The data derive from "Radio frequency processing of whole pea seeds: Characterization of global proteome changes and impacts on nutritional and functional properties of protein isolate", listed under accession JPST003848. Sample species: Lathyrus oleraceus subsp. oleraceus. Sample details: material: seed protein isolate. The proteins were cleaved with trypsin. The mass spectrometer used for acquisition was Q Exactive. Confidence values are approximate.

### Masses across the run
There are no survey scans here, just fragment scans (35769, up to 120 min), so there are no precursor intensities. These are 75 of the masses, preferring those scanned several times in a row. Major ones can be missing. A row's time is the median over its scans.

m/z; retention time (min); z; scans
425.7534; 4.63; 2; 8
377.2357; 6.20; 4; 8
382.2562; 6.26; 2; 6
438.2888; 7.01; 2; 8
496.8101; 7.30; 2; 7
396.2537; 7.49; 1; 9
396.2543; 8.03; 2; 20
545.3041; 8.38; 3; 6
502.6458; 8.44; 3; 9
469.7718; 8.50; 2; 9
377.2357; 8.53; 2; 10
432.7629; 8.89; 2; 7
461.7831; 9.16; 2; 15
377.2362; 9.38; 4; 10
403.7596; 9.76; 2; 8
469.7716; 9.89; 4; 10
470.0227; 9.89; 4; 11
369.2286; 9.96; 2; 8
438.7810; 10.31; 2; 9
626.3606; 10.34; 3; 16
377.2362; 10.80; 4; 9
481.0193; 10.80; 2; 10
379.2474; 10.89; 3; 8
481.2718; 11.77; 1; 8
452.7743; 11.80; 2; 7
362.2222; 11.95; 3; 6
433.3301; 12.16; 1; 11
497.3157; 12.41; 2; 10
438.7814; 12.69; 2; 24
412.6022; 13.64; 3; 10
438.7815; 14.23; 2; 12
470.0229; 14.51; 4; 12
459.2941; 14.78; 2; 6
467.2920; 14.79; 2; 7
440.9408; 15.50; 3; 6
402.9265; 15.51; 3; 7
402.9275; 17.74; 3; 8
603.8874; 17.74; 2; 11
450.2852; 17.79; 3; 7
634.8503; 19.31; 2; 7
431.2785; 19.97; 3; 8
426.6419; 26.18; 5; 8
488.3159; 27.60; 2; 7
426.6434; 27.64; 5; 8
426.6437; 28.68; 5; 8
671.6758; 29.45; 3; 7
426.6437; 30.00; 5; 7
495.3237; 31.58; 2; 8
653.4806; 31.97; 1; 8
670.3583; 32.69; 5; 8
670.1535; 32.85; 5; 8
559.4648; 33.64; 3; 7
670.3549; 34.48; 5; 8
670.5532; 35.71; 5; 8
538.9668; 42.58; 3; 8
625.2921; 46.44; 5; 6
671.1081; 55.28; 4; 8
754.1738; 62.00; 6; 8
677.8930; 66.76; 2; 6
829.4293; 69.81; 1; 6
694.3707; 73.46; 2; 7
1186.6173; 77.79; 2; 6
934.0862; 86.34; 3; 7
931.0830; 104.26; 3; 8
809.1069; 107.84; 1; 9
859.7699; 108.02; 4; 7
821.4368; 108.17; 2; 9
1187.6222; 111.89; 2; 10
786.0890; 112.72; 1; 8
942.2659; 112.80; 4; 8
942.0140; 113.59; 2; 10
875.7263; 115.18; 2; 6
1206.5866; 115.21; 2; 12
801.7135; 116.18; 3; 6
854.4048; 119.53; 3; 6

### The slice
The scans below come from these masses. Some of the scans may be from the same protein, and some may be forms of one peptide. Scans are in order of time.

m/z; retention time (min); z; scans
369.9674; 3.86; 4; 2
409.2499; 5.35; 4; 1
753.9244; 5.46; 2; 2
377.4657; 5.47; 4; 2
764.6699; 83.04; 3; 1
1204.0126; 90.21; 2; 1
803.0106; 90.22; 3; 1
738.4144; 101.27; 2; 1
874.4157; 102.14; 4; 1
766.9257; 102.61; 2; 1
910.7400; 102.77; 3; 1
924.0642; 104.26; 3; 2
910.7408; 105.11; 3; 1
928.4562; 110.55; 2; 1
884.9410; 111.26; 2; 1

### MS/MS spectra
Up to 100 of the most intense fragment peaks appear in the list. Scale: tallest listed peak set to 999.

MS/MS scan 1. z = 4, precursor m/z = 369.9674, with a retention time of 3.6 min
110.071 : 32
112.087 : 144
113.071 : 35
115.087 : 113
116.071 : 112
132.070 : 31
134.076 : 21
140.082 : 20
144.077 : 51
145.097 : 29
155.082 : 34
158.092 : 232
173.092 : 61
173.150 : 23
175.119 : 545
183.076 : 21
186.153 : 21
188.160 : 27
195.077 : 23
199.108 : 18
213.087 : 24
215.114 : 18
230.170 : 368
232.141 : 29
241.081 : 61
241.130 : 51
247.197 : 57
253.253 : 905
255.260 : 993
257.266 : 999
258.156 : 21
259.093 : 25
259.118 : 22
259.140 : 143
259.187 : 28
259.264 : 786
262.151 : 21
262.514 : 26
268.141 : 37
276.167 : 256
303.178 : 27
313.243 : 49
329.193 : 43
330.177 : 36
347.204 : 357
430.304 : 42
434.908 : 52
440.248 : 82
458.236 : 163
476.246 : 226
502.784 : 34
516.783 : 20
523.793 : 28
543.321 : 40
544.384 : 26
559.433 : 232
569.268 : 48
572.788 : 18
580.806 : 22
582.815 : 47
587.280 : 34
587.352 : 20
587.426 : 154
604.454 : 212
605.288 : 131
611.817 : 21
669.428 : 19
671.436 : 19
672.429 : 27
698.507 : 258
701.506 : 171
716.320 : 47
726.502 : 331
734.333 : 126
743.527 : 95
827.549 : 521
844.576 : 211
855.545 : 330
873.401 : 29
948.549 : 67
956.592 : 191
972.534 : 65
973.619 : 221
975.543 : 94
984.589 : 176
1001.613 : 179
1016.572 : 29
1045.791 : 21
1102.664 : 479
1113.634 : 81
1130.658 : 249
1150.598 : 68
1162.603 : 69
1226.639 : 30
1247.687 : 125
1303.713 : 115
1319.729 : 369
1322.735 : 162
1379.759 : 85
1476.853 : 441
Suggested sequence: [+229.1629]-K[+229.1629]REEEATR
Chance of being right: 90%
From: Cupin type-1 domain-containing protein (KIW84_024656, A0A9D5BCZ9)
Assignments:
imm. R-NH3: 112.087
y1-NH3+: 158.092
y1+: 175.119
intact tag: 230.170
y2-H2O+: 258.156
y2-NH3+: 259.140
y2+: 276.167
y3-H2O+: 329.193
y3-NH3+: 330.177
y3+: 347.204
y4-H2O+: 458.236
y4+: 476.246
a1+: 559.433
y5-H2O+: 587.280
b1+: 587.426
y5+: 605.288
y6-H2O+: 716.320
b2-NH3+: 726.502
y6+: 734.333
b2+: 743.527
a3+: 844.576
b3-NH3+: 855.545
y7-NH3+: 873.401
a4+: 973.619
b4-NH3+: 984.589
b4+: 1001.613
a5+: 1102.664
b5-NH3+: 1113.634
b5+: 1130.658
prec+: 1476.853

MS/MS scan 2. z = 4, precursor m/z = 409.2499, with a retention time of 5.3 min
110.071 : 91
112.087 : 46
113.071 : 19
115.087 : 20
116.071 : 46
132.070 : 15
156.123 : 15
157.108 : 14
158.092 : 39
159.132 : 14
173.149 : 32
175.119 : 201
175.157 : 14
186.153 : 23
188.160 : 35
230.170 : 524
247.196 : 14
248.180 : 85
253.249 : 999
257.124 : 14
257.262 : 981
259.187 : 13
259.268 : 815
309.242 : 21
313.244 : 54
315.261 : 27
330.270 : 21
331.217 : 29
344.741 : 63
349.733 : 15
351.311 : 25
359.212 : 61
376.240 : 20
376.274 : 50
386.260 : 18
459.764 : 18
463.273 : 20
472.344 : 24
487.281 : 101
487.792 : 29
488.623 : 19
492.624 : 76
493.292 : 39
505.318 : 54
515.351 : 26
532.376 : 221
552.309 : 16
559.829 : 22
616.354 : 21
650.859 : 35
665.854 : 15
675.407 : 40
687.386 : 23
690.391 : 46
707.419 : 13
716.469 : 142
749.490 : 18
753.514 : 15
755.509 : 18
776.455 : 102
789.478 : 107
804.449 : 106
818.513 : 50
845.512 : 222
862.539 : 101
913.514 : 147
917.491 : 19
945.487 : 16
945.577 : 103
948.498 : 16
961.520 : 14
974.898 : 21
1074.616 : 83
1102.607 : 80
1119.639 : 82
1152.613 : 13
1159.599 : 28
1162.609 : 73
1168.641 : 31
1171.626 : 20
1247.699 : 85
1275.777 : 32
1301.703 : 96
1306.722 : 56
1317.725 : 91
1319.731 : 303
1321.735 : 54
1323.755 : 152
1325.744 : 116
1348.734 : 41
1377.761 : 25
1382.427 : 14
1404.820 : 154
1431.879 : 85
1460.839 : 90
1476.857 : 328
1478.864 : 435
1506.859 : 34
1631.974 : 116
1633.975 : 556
Suggested sequence: [+229.1629]-EK[+229.1629]EQEK[+229.1629]R
Chance of being right: 90%
From: Cupin type-1 domain-containing protein (KIW84_024656, A0A9D5BCZ9)
Assignments:
imm. R-NH3: 112.087
y1-H2O+: 157.108
y1-NH3+: 158.092
y1+: 175.119
intact tag: 230.170
y3++: 331.217
b2-H2O++: 349.733
b1+: 359.212
y5++: 459.764
y2-NH3+: 515.351
y2+: 532.376
b2+: 716.469
y4+: 789.478
b3+: 845.512
a5+: 1074.616
b5+: 1102.607
y6+: 1275.777
prec+: 1633.975

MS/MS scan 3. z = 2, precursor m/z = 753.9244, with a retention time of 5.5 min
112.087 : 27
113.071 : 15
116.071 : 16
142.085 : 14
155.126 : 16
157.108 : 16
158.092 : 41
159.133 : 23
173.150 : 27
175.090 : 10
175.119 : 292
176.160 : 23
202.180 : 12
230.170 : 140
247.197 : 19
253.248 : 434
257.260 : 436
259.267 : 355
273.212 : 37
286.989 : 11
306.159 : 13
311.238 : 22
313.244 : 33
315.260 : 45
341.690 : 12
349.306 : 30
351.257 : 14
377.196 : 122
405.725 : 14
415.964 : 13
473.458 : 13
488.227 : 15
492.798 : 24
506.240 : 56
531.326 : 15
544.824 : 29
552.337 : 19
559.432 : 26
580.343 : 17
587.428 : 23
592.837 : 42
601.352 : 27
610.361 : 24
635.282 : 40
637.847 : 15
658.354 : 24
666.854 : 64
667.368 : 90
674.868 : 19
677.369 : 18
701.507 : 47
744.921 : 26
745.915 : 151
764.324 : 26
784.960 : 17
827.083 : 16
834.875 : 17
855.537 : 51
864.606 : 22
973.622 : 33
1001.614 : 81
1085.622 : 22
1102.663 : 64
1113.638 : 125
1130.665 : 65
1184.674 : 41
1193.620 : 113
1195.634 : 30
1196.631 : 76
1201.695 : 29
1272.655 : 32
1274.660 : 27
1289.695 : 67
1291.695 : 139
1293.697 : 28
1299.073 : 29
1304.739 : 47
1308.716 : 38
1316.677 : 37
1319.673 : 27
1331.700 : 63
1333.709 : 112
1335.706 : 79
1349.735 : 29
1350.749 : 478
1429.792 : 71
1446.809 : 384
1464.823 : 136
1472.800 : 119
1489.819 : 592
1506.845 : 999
Suggested sequence: [+229.1629]-K[+229.1629]REEEAMR
Chance of being right: 99%
From: Cupin type-1 domain-containing protein (KIW84_024656, A0A9D5BCZ9)
Assignments:
imm. R-NH3: 112.087
y1-H2O+: 157.108
y1-NH3+: 158.092
y1+: 175.119
intact tag: 230.170
y2+: 306.159
y3+: 377.196
y4-H2O+: 488.227
b4-NH3++: 492.798
y4+: 506.240
a1+: 559.432
b1+: 587.428
b6-NH3++: 592.837
b6++: 601.352
y5+: 635.282
b7-NH3++: 658.354
prec-H2O++: 744.921
y6+: 764.324
a4+: 973.622
b4+: 1001.614
a5+: 1102.663
b5-NH3+: 1113.638
b5+: 1130.665
b6-NH3+: 1184.674
b6+: 1201.695
prec+: 1506.845

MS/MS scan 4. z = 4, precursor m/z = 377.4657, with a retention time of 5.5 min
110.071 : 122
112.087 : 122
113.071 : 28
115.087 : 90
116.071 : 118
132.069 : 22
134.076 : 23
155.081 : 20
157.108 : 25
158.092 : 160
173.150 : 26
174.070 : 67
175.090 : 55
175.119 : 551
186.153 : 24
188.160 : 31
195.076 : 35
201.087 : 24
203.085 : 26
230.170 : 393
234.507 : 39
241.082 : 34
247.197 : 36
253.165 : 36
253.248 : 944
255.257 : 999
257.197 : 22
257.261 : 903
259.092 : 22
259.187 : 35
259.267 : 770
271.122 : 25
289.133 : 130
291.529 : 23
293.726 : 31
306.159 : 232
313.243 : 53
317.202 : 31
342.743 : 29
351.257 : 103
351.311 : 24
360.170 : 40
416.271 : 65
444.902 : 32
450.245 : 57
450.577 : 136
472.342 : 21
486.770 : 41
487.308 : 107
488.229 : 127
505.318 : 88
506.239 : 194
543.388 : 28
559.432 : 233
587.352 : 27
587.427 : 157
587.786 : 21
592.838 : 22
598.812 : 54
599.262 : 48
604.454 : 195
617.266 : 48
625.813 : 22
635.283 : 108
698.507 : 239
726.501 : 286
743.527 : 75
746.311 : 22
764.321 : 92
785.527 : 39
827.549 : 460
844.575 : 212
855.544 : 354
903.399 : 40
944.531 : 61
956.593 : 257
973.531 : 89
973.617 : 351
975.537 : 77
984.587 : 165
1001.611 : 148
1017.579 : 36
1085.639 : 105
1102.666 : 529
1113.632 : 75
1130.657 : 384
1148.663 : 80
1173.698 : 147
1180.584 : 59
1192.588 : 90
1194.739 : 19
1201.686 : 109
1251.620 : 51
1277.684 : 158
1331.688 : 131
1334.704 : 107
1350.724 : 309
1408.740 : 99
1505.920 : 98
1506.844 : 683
Same neutral mass as scan 3, at another charge and at about the same time. The peaks in common include that scan's b4+, b5+, b6+, y1+, y2+, y4+, y5+ and y6+.
Suggested sequence: [+229.1629]-K[+229.1629]REEEAMR
Chance of being right: 99%
From: Cupin type-1 domain-containing protein (KIW84_024656, A0A9D5BCZ9)
Assignments:
imm. R-NH3: 112.087
y1-H2O+: 157.108
y1-NH3+: 158.092
y1+: 175.119
intact tag: 230.170
y2-NH3+: 289.133
b3+++: 291.529
y2+: 306.159
y3-NH3+: 360.170
y4-H2O+: 488.229
y4+: 506.239
a1+: 559.432
b1+: 587.427
b6-NH3++: 592.838
y5-H2O+: 617.266
y5+: 635.283
b2-NH3+: 726.501
b2+: 743.527
y6-H2O+: 746.311
y6+: 764.321
a3+: 844.575
b3-NH3+: 855.544
y7-NH3+: 903.399
a4+: 973.617
b4-NH3+: 984.587
b4+: 1001.611
a5+: 1102.666
b5-NH3+: 1113.632
b5+: 1130.657
a6+: 1173.698
b6+: 1201.686
prec+: 1506.844

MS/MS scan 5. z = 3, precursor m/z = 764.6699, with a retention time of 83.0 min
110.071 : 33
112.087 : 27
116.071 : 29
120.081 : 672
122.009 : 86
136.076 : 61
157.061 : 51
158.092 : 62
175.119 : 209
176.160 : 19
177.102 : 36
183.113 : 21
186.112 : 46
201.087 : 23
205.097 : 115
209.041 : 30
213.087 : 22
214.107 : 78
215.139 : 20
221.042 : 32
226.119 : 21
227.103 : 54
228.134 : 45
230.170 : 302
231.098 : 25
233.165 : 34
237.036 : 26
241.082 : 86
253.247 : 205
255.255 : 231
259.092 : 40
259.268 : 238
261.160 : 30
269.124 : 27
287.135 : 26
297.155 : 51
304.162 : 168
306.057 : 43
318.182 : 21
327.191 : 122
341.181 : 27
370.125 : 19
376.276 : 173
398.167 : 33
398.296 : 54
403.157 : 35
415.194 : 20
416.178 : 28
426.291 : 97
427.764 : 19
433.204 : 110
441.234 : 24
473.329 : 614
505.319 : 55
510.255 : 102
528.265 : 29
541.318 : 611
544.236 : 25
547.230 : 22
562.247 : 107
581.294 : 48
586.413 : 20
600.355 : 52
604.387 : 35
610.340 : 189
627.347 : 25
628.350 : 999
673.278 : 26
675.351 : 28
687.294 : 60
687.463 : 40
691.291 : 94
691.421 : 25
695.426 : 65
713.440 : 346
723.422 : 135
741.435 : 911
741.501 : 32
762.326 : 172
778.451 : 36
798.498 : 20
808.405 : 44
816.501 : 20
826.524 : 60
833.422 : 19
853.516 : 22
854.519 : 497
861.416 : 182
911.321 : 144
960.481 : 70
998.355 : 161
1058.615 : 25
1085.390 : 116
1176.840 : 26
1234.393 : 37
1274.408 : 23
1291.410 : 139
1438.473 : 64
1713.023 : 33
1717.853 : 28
Suggested sequence: [+229.1629]-PVDSIIFGC[+45.9877]SSC[+45.9877]AEEEER
Chance of being right: 90%
From: Cupin type-1 domain-containing protein (KIW84_024656, A0A9D5BCZ9)
Assignments:
imm. R-NH3: 112.087
imm. F: 120.081
y1-NH3+: 158.092
y1+: 175.119
internal-FG-CO: 177.102
internal-AE: 201.087
internal-FG: 205.097
internal-C[+45.9877]S-CO: 209.041
internal-C[+45.9877]A: 221.042
intact tag: 230.170
internal-EE-CO: 231.098
internal-IF-CO: 233.165
internal-C[+45.9877]S: 237.036
internal-EE-H2O: 241.082
internal-EE: 259.092
internal-IF: 261.160
y2-NH3+: 287.135
y2+: 304.162
internal-IFG: 318.182
a2+: 398.296
y3-H2O+: 415.194
y3-NH3+: 416.178
b2+: 426.291
y3+: 433.204
b3+: 541.318
y4-H2O+: 544.236
y4+: 562.247
a4+: 600.355
b4-H2O+: 610.340
b4+: 628.350
y5-H2O+: 673.278
y5+: 691.291
a5+: 713.440
b5-H2O+: 723.422
b5+: 741.435
y6+: 762.326
a6+: 826.524
b6+: 854.519
y7+: 911.321
y8+: 998.355
b8+: 1058.615
y9+: 1085.390
y10+: 1234.393
y11+: 1291.410
y12+: 1438.473

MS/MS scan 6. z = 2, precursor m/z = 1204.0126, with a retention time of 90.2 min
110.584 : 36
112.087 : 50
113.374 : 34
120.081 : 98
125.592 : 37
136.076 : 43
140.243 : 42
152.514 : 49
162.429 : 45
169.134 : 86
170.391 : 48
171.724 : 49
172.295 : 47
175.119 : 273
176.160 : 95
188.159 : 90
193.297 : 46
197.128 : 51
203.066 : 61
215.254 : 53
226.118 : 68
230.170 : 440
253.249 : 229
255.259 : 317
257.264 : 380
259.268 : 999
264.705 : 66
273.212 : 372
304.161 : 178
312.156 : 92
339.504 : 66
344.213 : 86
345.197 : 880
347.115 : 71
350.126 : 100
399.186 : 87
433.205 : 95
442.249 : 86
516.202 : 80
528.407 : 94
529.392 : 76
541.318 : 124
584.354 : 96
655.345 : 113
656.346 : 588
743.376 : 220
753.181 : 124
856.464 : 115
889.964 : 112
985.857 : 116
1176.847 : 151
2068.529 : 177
Compared with scan 5, the neutral mass is about 115.02 Da heavier. Shared peaks include that scan's y1+, y2+ and y3+. Shifted by that mass: that scan's b2+ to 541.318 (b3+ here), b3+ to 656.346 (b4+ here), b4+ to 743.376 (b5+ here), b5+ to 856.464 (b6+ here).
Suggested sequence: [+229.1629]-DPVDSIIFGC[+45.9877]SSC[+45.9877]AEEEER
Chance of being right: 90%
From: Cupin type-1 domain-containing protein (KIW84_024656, A0A9D5BCZ9)
Assignments:
imm. R-NH3: 112.087
imm. F: 120.081
y1+: 175.119
intact tag: 230.170
y2+: 304.161
internal-PVD: 312.156
b1+: 345.197
internal-PVDS: 399.186
y3+: 433.205
b2+: 442.249
b3+: 541.318
b4+: 656.346
b5+: 743.376
b6+: 856.464

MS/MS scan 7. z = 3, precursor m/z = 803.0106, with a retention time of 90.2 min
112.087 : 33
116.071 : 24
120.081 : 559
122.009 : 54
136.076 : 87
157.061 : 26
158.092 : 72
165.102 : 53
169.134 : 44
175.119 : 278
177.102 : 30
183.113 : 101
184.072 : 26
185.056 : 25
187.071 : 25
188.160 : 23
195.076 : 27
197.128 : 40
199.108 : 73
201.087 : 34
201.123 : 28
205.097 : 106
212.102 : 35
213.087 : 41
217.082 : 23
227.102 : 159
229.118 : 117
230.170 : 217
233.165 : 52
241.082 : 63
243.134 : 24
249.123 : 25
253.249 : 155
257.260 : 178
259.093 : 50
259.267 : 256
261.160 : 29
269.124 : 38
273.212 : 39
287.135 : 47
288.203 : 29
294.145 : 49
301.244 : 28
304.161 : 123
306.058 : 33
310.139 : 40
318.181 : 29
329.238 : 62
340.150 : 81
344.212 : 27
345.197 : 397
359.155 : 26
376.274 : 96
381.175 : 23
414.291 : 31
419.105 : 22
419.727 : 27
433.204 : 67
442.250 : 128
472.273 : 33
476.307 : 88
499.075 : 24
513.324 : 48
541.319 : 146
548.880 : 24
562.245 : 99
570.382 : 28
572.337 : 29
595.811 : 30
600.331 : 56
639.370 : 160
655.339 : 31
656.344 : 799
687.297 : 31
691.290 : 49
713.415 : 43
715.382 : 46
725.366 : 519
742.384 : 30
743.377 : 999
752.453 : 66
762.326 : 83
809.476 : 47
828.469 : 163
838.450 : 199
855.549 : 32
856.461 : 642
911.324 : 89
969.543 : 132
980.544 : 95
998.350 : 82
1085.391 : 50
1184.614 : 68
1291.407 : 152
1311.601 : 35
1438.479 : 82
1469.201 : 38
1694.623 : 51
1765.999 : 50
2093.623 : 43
The same neutral mass as scan 6, in a different charge state and at about the same time. The peaks in common include that scan's b2+, b3+, b4+, b5+, b6+, y1+, y2+ and y3+.
Suggested sequence: [+229.1629]-DPVDSIIFGC[+45.9877]SSC[+45.9877]AEEEER
Chance of being right: 90%
From: Cupin type-1 domain-containing protein (KIW84_024656, A0A9D5BCZ9)
Assignments:
imm. R-NH3: 112.087
imm. F: 120.081
y1-NH3+: 158.092
internal-PV-CO: 169.134
y1+: 175.119
internal-FG-CO: 177.102
internal-SI-H2O: 183.113
internal-PV: 197.128
internal-AE: 201.087
internal-SI: 201.123
internal-FG: 205.097
intact tag: 230.170
internal-IF-CO: 233.165
internal-EE-H2O: 241.082
internal-EE: 259.093
internal-IF: 261.160
y2-NH3+: 287.135
y2+: 304.161
internal-IFG: 318.181
b1+: 345.197
y3+: 433.204
b2+: 442.250
a3+: 513.324
b3+: 541.319
y4+: 562.245
b4+: 656.344
y5+: 691.290
a5+: 715.382
b5-H2O+: 725.366
b5+: 743.377
y6+: 762.326
a6+: 828.469
b6-H2O+: 838.450
b6+: 856.461
y7+: 911.324
b7+: 969.543
y8+: 998.350
y9+: 1085.391
y11+: 1291.407
y12+: 1438.479

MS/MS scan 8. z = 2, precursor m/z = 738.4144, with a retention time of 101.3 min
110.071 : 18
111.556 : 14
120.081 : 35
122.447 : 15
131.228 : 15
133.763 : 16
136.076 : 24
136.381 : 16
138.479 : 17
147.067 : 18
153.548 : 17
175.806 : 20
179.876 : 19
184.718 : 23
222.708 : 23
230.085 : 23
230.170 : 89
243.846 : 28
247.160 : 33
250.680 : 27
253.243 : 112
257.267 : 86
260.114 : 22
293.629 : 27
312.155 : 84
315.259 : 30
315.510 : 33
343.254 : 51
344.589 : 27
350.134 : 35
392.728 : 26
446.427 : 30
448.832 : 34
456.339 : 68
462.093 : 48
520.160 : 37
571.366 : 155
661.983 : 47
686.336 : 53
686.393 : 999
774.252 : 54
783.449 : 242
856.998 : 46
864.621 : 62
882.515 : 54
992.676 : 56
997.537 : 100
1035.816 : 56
Suggested sequence: [+229.1629]-LLDDPVDSIIF
Chance of being right: 99%
From: Cupin type-1 domain-containing protein (KIW84_024656, A0A9D5BCZ9)
Assignments:
imm. F: 120.081
intact tag: 230.170
internal-DPV: 312.155
a1+: 315.259
b1+: 343.254
b2+: 456.339
b3+: 571.366
b4+: 686.393
b5+: 783.449
b6+: 882.515
b7+: 997.537

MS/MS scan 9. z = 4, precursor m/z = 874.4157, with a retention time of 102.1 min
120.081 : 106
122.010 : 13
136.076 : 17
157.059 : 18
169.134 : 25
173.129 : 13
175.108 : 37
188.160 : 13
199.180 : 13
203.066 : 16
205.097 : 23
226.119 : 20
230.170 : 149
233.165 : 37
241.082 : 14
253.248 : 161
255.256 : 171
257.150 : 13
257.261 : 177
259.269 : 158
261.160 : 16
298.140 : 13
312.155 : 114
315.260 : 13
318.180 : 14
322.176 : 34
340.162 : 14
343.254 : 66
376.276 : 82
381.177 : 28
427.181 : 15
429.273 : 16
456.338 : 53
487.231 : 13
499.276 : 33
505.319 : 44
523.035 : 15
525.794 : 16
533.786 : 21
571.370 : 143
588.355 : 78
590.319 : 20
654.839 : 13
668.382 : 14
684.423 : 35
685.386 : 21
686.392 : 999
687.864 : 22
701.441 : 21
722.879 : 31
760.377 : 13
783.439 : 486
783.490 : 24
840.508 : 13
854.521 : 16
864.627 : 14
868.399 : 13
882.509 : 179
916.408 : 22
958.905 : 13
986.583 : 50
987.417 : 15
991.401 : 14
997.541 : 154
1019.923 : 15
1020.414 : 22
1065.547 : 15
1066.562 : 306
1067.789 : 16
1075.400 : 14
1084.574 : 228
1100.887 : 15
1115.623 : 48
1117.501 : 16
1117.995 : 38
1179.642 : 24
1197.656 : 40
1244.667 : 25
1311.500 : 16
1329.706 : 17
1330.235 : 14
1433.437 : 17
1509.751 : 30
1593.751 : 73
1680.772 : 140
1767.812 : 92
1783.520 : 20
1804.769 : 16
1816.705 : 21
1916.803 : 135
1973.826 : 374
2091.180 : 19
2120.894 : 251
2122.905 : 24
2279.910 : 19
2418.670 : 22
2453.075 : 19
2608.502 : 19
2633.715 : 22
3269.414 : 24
Relative to scan 8, this peptide measures about 2018.82 Da heavier. The peaks in common include scan 8's b1+, b2+, b3+, b4+, b5+, b6+ and b7+.
Suggested sequence: [+229.1629]-LLDDPVDSIIFGC[+45.9877]SSC[+45.9877]AEEEERLM[+15.9949]EK[+229.1629]
Chance of being right: 90%
From: Cupin type-1 domain-containing protein (KIW84_024656, A0A9D5BCZ9)
Assignments:
imm. F: 120.081
internal-DS: 203.066
internal-FG: 205.097
intact tag: 230.170
internal-IF-CO: 233.165
internal-IF: 261.160
internal-DPV: 312.155
a1+: 315.260
internal-IFG: 318.180
b1+: 343.254
y1+: 376.276
internal-DDPV: 427.181
b2+: 456.338
y2+: 505.319
y6++: 525.794
b3+: 571.370
y3-CH4SO+: 588.355
y7++: 590.319
y8++: 654.839
b4-H2O+: 668.382
b4+: 686.392
y4-CH4SO+: 701.441
b5+: 783.439
a6+: 854.521
b6+: 882.509
y13++: 916.408
y6-CH4SO+: 986.583
b7+: 997.541
b8-H2O+: 1066.562
b8+: 1084.574
y7-CH4SO+: 1115.623
b9+: 1197.656
y8-CH4SO+: 1244.667
y11-CH4SO+: 1593.751
y12-CH4SO+: 1680.772
y13-CH4SO+: 1767.812
y14-CH4SO+: 1916.803
y15-CH4SO+: 1973.826
y16-CH4SO+: 2120.894

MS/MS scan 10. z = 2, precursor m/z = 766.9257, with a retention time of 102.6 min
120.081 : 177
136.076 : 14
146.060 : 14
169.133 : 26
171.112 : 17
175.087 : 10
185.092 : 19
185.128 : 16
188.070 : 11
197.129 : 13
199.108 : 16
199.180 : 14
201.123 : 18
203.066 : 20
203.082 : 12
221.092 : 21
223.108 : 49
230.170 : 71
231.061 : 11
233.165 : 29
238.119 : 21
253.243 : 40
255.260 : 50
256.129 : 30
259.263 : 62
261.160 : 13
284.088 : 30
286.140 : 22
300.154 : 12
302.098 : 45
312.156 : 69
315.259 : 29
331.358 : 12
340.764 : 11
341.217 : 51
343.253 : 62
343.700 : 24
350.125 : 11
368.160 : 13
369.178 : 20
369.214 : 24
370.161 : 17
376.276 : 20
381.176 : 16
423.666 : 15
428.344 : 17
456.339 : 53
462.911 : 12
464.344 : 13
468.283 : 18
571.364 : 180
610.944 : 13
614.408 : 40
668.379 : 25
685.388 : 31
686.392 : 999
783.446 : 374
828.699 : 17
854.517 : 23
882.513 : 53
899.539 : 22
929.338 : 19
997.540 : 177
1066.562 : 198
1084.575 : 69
Compared with scan 8, the neutral mass is about 57.02 Da heavier. Shared peaks include that scan's b1+, b2+, b3+, b4+, b5+, b6+ and b7+.
Suggested sequence: [+229.1629]-LLDDPVDSIIFG
Chance of being right: 99%
From: Cupin type-1 domain-containing protein (KIW84_024656, A0A9D5BCZ9)
Assignments:
imm. F: 120.081
internal-PV-CO: 169.133
internal-PV: 197.129
internal-SI: 201.123
internal-DS: 203.066
y2+: 223.108
intact tag: 230.170
internal-DD: 231.061
internal-IF-CO: 233.165
internal-IF: 261.160
internal-DPV: 312.156
a1+: 315.259
b1+: 343.253
a2+: 428.344
b2+: 456.339
b3+: 571.364
b4-H2O+: 668.379
b4+: 686.392
b5+: 783.446
a6+: 854.517
b6+: 882.513
b7+: 997.540
b8-H2O+: 1066.562
b8+: 1084.575

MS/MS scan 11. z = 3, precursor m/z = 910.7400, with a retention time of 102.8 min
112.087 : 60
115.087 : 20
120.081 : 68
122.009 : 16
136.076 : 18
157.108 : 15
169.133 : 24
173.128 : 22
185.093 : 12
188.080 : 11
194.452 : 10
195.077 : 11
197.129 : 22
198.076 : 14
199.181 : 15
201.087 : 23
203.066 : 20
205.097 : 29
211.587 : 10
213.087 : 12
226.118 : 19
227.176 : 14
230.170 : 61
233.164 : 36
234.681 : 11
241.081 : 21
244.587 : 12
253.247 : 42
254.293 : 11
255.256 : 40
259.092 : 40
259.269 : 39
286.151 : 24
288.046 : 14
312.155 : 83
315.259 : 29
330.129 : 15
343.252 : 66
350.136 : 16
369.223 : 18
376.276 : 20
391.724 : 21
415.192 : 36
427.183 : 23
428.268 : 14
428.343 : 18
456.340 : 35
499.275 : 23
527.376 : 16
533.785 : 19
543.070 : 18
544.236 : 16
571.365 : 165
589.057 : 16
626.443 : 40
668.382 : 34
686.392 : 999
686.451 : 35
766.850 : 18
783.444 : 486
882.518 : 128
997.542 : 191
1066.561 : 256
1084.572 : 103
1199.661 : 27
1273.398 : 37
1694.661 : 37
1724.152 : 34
Suggested sequence: [+229.1629]-LLDDPVDSIIFGC[+45.9877]SSC[+45.9877]AEEEE[-18.0106]R
Chance of being right: 25%
Other candidates: [+229.1629]-LLDDPVDSIIFGC[+45.9877]SSC[+45.9877]AEEE[-18.0106]ER, probability 5%
Positional isomers that this scan does not fully resolve.
From: Cupin type-1 domain-containing protein (KIW84_024656, A0A9D5BCZ9), if the peptide is right
Assignments for the leading candidate:
imm. R-NH3: 112.087
imm. F: 120.081
y1-H2O+: 157.108
internal-PV-CO: 169.133
internal-DP-CO: 185.093
internal-PV: 197.129
internal-II-CO: 199.181
internal-AE: 201.087
internal-DS: 203.066
internal-FG: 205.097
internal-DP: 213.087
internal-II: 227.176
intact tag: 230.170
internal-EE[-18.0106]: 241.081
internal-EE: 259.092
y2+: 286.151
internal-DPV: 312.155
a1+: 315.259
internal-AEE: 330.129
b1+: 343.252
y3+: 415.192
internal-DDPV: 427.183
a2+: 428.343
b2+: 456.340
y4+: 544.236
b3+: 571.365
b4-H2O+: 668.382
b4+: 686.392
b5+: 783.444
b6+: 882.518
b7+: 997.542
b8-H2O+: 1066.561
b8+: 1084.572
y11+: 1273.398

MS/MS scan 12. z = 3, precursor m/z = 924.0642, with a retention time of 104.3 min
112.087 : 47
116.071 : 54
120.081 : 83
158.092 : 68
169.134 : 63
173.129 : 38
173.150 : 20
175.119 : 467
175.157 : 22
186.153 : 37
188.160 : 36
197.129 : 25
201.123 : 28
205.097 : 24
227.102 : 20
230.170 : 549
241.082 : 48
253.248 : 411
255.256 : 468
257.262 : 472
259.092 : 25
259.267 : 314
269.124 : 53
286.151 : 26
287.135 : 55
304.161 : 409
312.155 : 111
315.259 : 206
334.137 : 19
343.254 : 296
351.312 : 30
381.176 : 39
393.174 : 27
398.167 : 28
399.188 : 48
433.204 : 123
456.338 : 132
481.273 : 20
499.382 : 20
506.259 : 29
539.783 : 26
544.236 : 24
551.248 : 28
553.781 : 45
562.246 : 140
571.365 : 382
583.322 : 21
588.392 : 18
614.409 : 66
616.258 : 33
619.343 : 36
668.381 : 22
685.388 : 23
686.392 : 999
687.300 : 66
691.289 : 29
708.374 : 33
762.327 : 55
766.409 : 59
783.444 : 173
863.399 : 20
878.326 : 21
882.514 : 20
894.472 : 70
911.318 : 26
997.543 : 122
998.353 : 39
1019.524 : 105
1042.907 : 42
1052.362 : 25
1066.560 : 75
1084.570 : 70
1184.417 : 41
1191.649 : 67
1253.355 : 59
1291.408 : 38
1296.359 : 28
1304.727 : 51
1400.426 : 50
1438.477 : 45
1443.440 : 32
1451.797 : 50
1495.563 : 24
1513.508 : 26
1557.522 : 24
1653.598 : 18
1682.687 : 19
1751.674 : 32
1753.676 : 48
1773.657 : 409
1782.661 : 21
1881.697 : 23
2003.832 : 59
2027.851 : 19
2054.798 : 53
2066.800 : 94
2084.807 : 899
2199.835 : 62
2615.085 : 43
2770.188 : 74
Suggested sequence: [+229.1629]-LLDDPVDSIIFGC[+45.9877]SSC[+45.9877]AEEEER and a sodium ion in place of a proton (+21.982 Da), position not fixed by the fragments
Chance of being right: 40%
From: Cupin type-1 domain-containing protein (KIW84_024656, A0A9D5BCZ9), if the peptide is right
Assignments:
imm. R-NH3: 112.087
imm. F: 120.081
y1-NH3+: 158.092
internal-PV-CO: 169.134
internal-SI-CO: 173.129
y1+: 175.119
internal-PV: 197.129
internal-SI: 201.123
internal-FG: 205.097
intact tag: 230.170
internal-EE-H2O: 241.082
internal-EE: 259.092
y2-H2O+: 286.151
y2-NH3+: 287.135
y2+: 304.161
internal-DPV: 312.155
a1+: 315.259
internal-PVD[+21.9819]: 334.137
b1+: 343.254
y3+: 433.204
b2+: 456.338
y4-H2O+: 544.236
y4+: 562.246
b3+: 571.365
b4-H2O+: 668.381
b4+: 686.392
y5+: 691.289
y6+: 762.327
b5+: 783.444
b6+: 882.514
y7+: 911.318
y8+: 998.353
b7+: 1019.524
y18++: 1042.907
y11+: 1291.408
y12+: 1438.477
y15+: 1751.674
y18-H2O+: 2066.800
y18+: 2084.807
y19+: 2199.835
prec+: 2770.188

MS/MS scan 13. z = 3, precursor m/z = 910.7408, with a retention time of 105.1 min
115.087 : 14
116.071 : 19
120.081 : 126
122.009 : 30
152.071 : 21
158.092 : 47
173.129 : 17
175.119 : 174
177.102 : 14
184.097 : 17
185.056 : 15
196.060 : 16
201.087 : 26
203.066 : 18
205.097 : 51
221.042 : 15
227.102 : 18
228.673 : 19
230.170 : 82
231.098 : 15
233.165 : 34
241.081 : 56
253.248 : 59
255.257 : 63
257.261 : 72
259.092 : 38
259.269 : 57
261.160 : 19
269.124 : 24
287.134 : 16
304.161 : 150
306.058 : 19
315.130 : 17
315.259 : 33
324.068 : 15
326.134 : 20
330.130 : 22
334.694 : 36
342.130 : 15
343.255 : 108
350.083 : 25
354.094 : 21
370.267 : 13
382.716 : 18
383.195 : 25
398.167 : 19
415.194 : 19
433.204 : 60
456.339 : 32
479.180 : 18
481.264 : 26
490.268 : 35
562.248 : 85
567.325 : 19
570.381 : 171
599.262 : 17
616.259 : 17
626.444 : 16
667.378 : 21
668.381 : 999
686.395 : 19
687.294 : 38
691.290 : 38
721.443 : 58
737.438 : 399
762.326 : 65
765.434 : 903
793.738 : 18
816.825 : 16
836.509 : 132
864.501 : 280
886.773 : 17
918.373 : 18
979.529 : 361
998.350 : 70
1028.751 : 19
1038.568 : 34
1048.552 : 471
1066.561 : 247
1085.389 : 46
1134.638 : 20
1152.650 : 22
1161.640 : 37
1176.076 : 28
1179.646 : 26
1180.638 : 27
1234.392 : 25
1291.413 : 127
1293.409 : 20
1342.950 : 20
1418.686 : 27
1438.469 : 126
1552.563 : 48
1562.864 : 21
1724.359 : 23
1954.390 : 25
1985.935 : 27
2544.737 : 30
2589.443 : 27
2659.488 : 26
Suggested sequence: [+229.1629]-LLD[-18.0106]DPVDSIIFGC[+45.9877]SSC[+45.9877]AEEEER
Chance of being right: 20%
Other candidates: [+229.1629]-LLDD[-18.0106]PVDSIIFGC[+45.9877]SSC[+45.9877]AEEEER, probability 20%
Positional isomers that this scan does not fully resolve.
From: Cupin type-1 domain-containing protein (KIW84_024656, A0A9D5BCZ9), if the peptide is right
Assignments for the leading candidate:
imm. F: 120.081
y1-NH3+: 158.092
y1+: 175.119
internal-FG-CO: 177.102
internal-DS-H2O: 185.056
internal-AE: 201.087
internal-DS: 203.066
internal-FG: 205.097
internal-C[+45.9877]A: 221.042
intact tag: 230.170
internal-EE-CO: 231.098
internal-IF-CO: 233.165
internal-EE-H2O: 241.081
internal-EE: 259.092
internal-IF: 261.160
y2-NH3+: 287.134
y2+: 304.161
internal-C[+45.9877]SS-H2O: 306.058
a1+: 315.259
internal-C[+45.9877]SS: 324.068
internal-LD[-18.0106]D: 326.134
internal-AEE: 330.130
b1+: 343.255
internal-C[+45.9877]AE: 350.083
internal-FGC[+45.9877]: 354.094
y3-H2O+: 415.194
y3+: 433.204
b2+: 456.339
y4+: 562.248
b4+: 668.381
y5+: 691.290
a5+: 737.438
y6+: 762.326
b5+: 765.434
a6+: 836.509
b6+: 864.501
b7+: 979.529
y8+: 998.350
a8+: 1038.568
b8-H2O+: 1048.552
b8+: 1066.561
y9+: 1085.389
b9-H2O+: 1161.640
b9+: 1179.646
y10+: 1234.392
y11+: 1291.413
y12+: 1438.469

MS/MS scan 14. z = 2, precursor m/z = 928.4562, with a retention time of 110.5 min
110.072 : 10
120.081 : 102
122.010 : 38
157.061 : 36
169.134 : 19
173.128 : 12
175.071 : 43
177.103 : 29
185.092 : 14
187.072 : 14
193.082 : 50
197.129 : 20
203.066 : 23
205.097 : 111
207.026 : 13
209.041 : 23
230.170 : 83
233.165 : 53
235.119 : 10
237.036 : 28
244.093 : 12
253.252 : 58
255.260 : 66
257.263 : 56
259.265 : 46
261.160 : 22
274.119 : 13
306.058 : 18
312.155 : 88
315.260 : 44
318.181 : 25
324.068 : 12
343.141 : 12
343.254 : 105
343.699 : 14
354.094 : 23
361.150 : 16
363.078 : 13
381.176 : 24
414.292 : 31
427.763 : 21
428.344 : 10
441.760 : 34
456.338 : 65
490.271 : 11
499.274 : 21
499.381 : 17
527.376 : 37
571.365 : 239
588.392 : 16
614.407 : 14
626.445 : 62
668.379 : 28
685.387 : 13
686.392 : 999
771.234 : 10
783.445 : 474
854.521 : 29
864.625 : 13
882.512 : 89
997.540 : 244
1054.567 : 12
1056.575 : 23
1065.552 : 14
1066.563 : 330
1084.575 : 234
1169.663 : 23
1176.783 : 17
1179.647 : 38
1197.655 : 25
Relative to scan 10, this peptide measures about 323.06 Da heavier. Recurring here: that scan's b1+, b2+, b3+, b4+, b5+, b6+, b7+ and b8+.
Suggested sequence: [+229.1629]-LLDDPVDSIIFGC[+45.9877]SS
Chance of being right: 90%
From: Cupin type-1 domain-containing protein (KIW84_024656, A0A9D5BCZ9)
Assignments:
imm. F: 120.081
internal-PV-CO: 169.134
y2-H2O+: 175.071
internal-FG-CO: 177.103
y2+: 193.082
internal-PV: 197.129
internal-DS: 203.066
internal-FG: 205.097
internal-GC[+45.9877]: 207.026
internal-C[+45.9877]S-CO: 209.041
intact tag: 230.170
internal-IF-CO: 233.165
internal-C[+45.9877]S: 237.036
internal-IF: 261.160
internal-DPV: 312.155
a1+: 315.260
internal-IFG: 318.181
y3-H2O+: 324.068
b1+: 343.254
internal-FGC[+45.9877]: 354.094
a2+: 428.344
b2+: 456.338
b3+: 571.365
b4-H2O+: 668.379
b4+: 686.392
b5+: 783.445
a6+: 854.521
b6+: 882.512
b7+: 997.540
a8+: 1056.575
b8-H2O+: 1066.563
b8+: 1084.575
a9+: 1169.663
b9-H2O+: 1179.647
b9+: 1197.655

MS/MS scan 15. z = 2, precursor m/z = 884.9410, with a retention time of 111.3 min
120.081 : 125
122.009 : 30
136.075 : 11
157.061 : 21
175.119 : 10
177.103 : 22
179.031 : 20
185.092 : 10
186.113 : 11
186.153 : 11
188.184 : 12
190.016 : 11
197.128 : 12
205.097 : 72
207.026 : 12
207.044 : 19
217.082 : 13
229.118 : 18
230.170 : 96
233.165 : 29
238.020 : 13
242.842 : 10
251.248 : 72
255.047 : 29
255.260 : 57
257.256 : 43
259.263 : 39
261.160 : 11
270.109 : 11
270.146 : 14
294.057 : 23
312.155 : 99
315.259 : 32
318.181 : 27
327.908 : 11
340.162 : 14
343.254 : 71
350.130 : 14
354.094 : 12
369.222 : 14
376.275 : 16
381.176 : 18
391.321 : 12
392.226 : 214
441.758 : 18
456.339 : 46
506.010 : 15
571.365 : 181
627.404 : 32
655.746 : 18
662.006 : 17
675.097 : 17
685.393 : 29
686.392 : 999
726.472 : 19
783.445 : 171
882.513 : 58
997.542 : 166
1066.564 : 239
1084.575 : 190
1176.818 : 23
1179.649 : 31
Compared with scan 14, this peptide measures about 87.03 Da lighter. Recurring here: scan 14's b1+, b2+, b3+, b4+, b5+, b6+, b7+ and b8+.
Suggested sequence: [+229.1629]-LLDDPVDSIIFGC[+45.9877]S
Chance of being right: 90%
From: Cupin type-1 domain-containing protein (KIW84_024656, A0A9D5BCZ9)
Assignments:
imm. F: 120.081
internal-FG-CO: 177.103
internal-GC[+45.9877]-CO: 179.031
internal-PV: 197.128
internal-FG: 205.097
internal-GC[+45.9877]: 207.026
internal-LD: 229.118
intact tag: 230.170
internal-IF-CO: 233.165
y2+: 255.047
internal-IF: 261.160
y3-H2O+: 294.057
internal-DPV: 312.155
a1+: 315.259
internal-IFG: 318.181
b1+: 343.254
internal-FGC[+45.9877]: 354.094
b2+: 456.339
b3+: 571.365
b4+: 686.392
b5+: 783.445
b6+: 882.513
b7+: 997.542
b8-H2O+: 1066.564
b8+: 1084.575
b9-H2O+: 1179.649

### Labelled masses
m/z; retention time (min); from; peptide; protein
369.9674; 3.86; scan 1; [+229.1629]-K[+229.1629]REEEATR; Cupin type-1 domain-containing protein (A0A9D5BCZ9)
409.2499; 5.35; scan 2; [+229.1629]-EK[+229.1629]EQEK[+229.1629]R; Cupin type-1 domain-containing protein (A0A9D5BCZ9)
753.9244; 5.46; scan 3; [+229.1629]-K[+229.1629]REEEAMR; Cupin type-1 domain-containing protein (A0A9D5BCZ9)
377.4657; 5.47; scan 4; [+229.1629]-K[+229.1629]REEEAMR; Cupin type-1 domain-containing protein (A0A9D5BCZ9)
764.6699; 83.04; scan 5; [+229.1629]-PVDSIIFGC[+45.9877]SSC[+45.9877]AEEEER; Cupin type-1 domain-containing protein (A0A9D5BCZ9)
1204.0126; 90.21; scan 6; [+229.1629]-DPVDSIIFGC[+45.9877]SSC[+45.9877]AEEEER; Cupin type-1 domain-containing protein (A0A9D5BCZ9)
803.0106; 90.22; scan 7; [+229.1629]-DPVDSIIFGC[+45.9877]SSC[+45.9877]AEEEER; Cupin type-1 domain-containing protein (A0A9D5BCZ9)
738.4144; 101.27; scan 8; [+229.1629]-LLDDPVDSIIF; Cupin type-1 domain-containing protein (A0A9D5BCZ9)
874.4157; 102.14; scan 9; [+229.1629]-LLDDPVDSIIFGC[+45.9877]SSC[+45.9877]AEEEERLM[+15.9949]EK[+229.1629]; Cupin type-1 domain-containing protein (A0A9D5BCZ9)
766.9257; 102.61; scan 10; [+229.1629]-LLDDPVDSIIFG; Cupin type-1 domain-containing protein (A0A9D5BCZ9)
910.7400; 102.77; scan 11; [+229.1629]-LLDDPVDSIIFGC[+45.9877]SSC[+45.9877]AEEEE[-18.0106]R (only a guess); Cupin type-1 domain-containing protein (A0A9D5BCZ9), if the peptide is right
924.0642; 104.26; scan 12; [+229.1629]-LLDDPVDSIIFGC[+45.9877]SSC[+45.9877]AEEEER + a sodium ion in place of a proton (+21.982 Da) (site open) (only a guess); Cupin type-1 domain-containing protein (A0A9D5BCZ9), if the peptide is right
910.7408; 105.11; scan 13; [+229.1629]-LLD[-18.0106]DPVDSIIFGC[+45.9877]SSC[+45.9877]AEEEER (only a guess); Cupin type-1 domain-containing protein (A0A9D5BCZ9), if the peptide is right
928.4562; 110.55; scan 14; [+229.1629]-LLDDPVDSIIFGC[+45.9877]SS; Cupin type-1 domain-containing protein (A0A9D5BCZ9)
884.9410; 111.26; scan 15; [+229.1629]-LLDDPVDSIIFGC[+45.9877]S; Cupin type-1 domain-containing protein (A0A9D5BCZ9)

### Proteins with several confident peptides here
- Scans 1, 2, 3, 4, 5, 6, 7, 8, 9, 10, 14 and 15: 10 peptides of Cupin type-1 domain-containing protein (KIW84_024656, A0A9D5BCZ9). These scans cover residues 400-425, 450-456, 584-591 and 612-619 of its 822 residues. Scans 11, 12 and 13 may belong here too.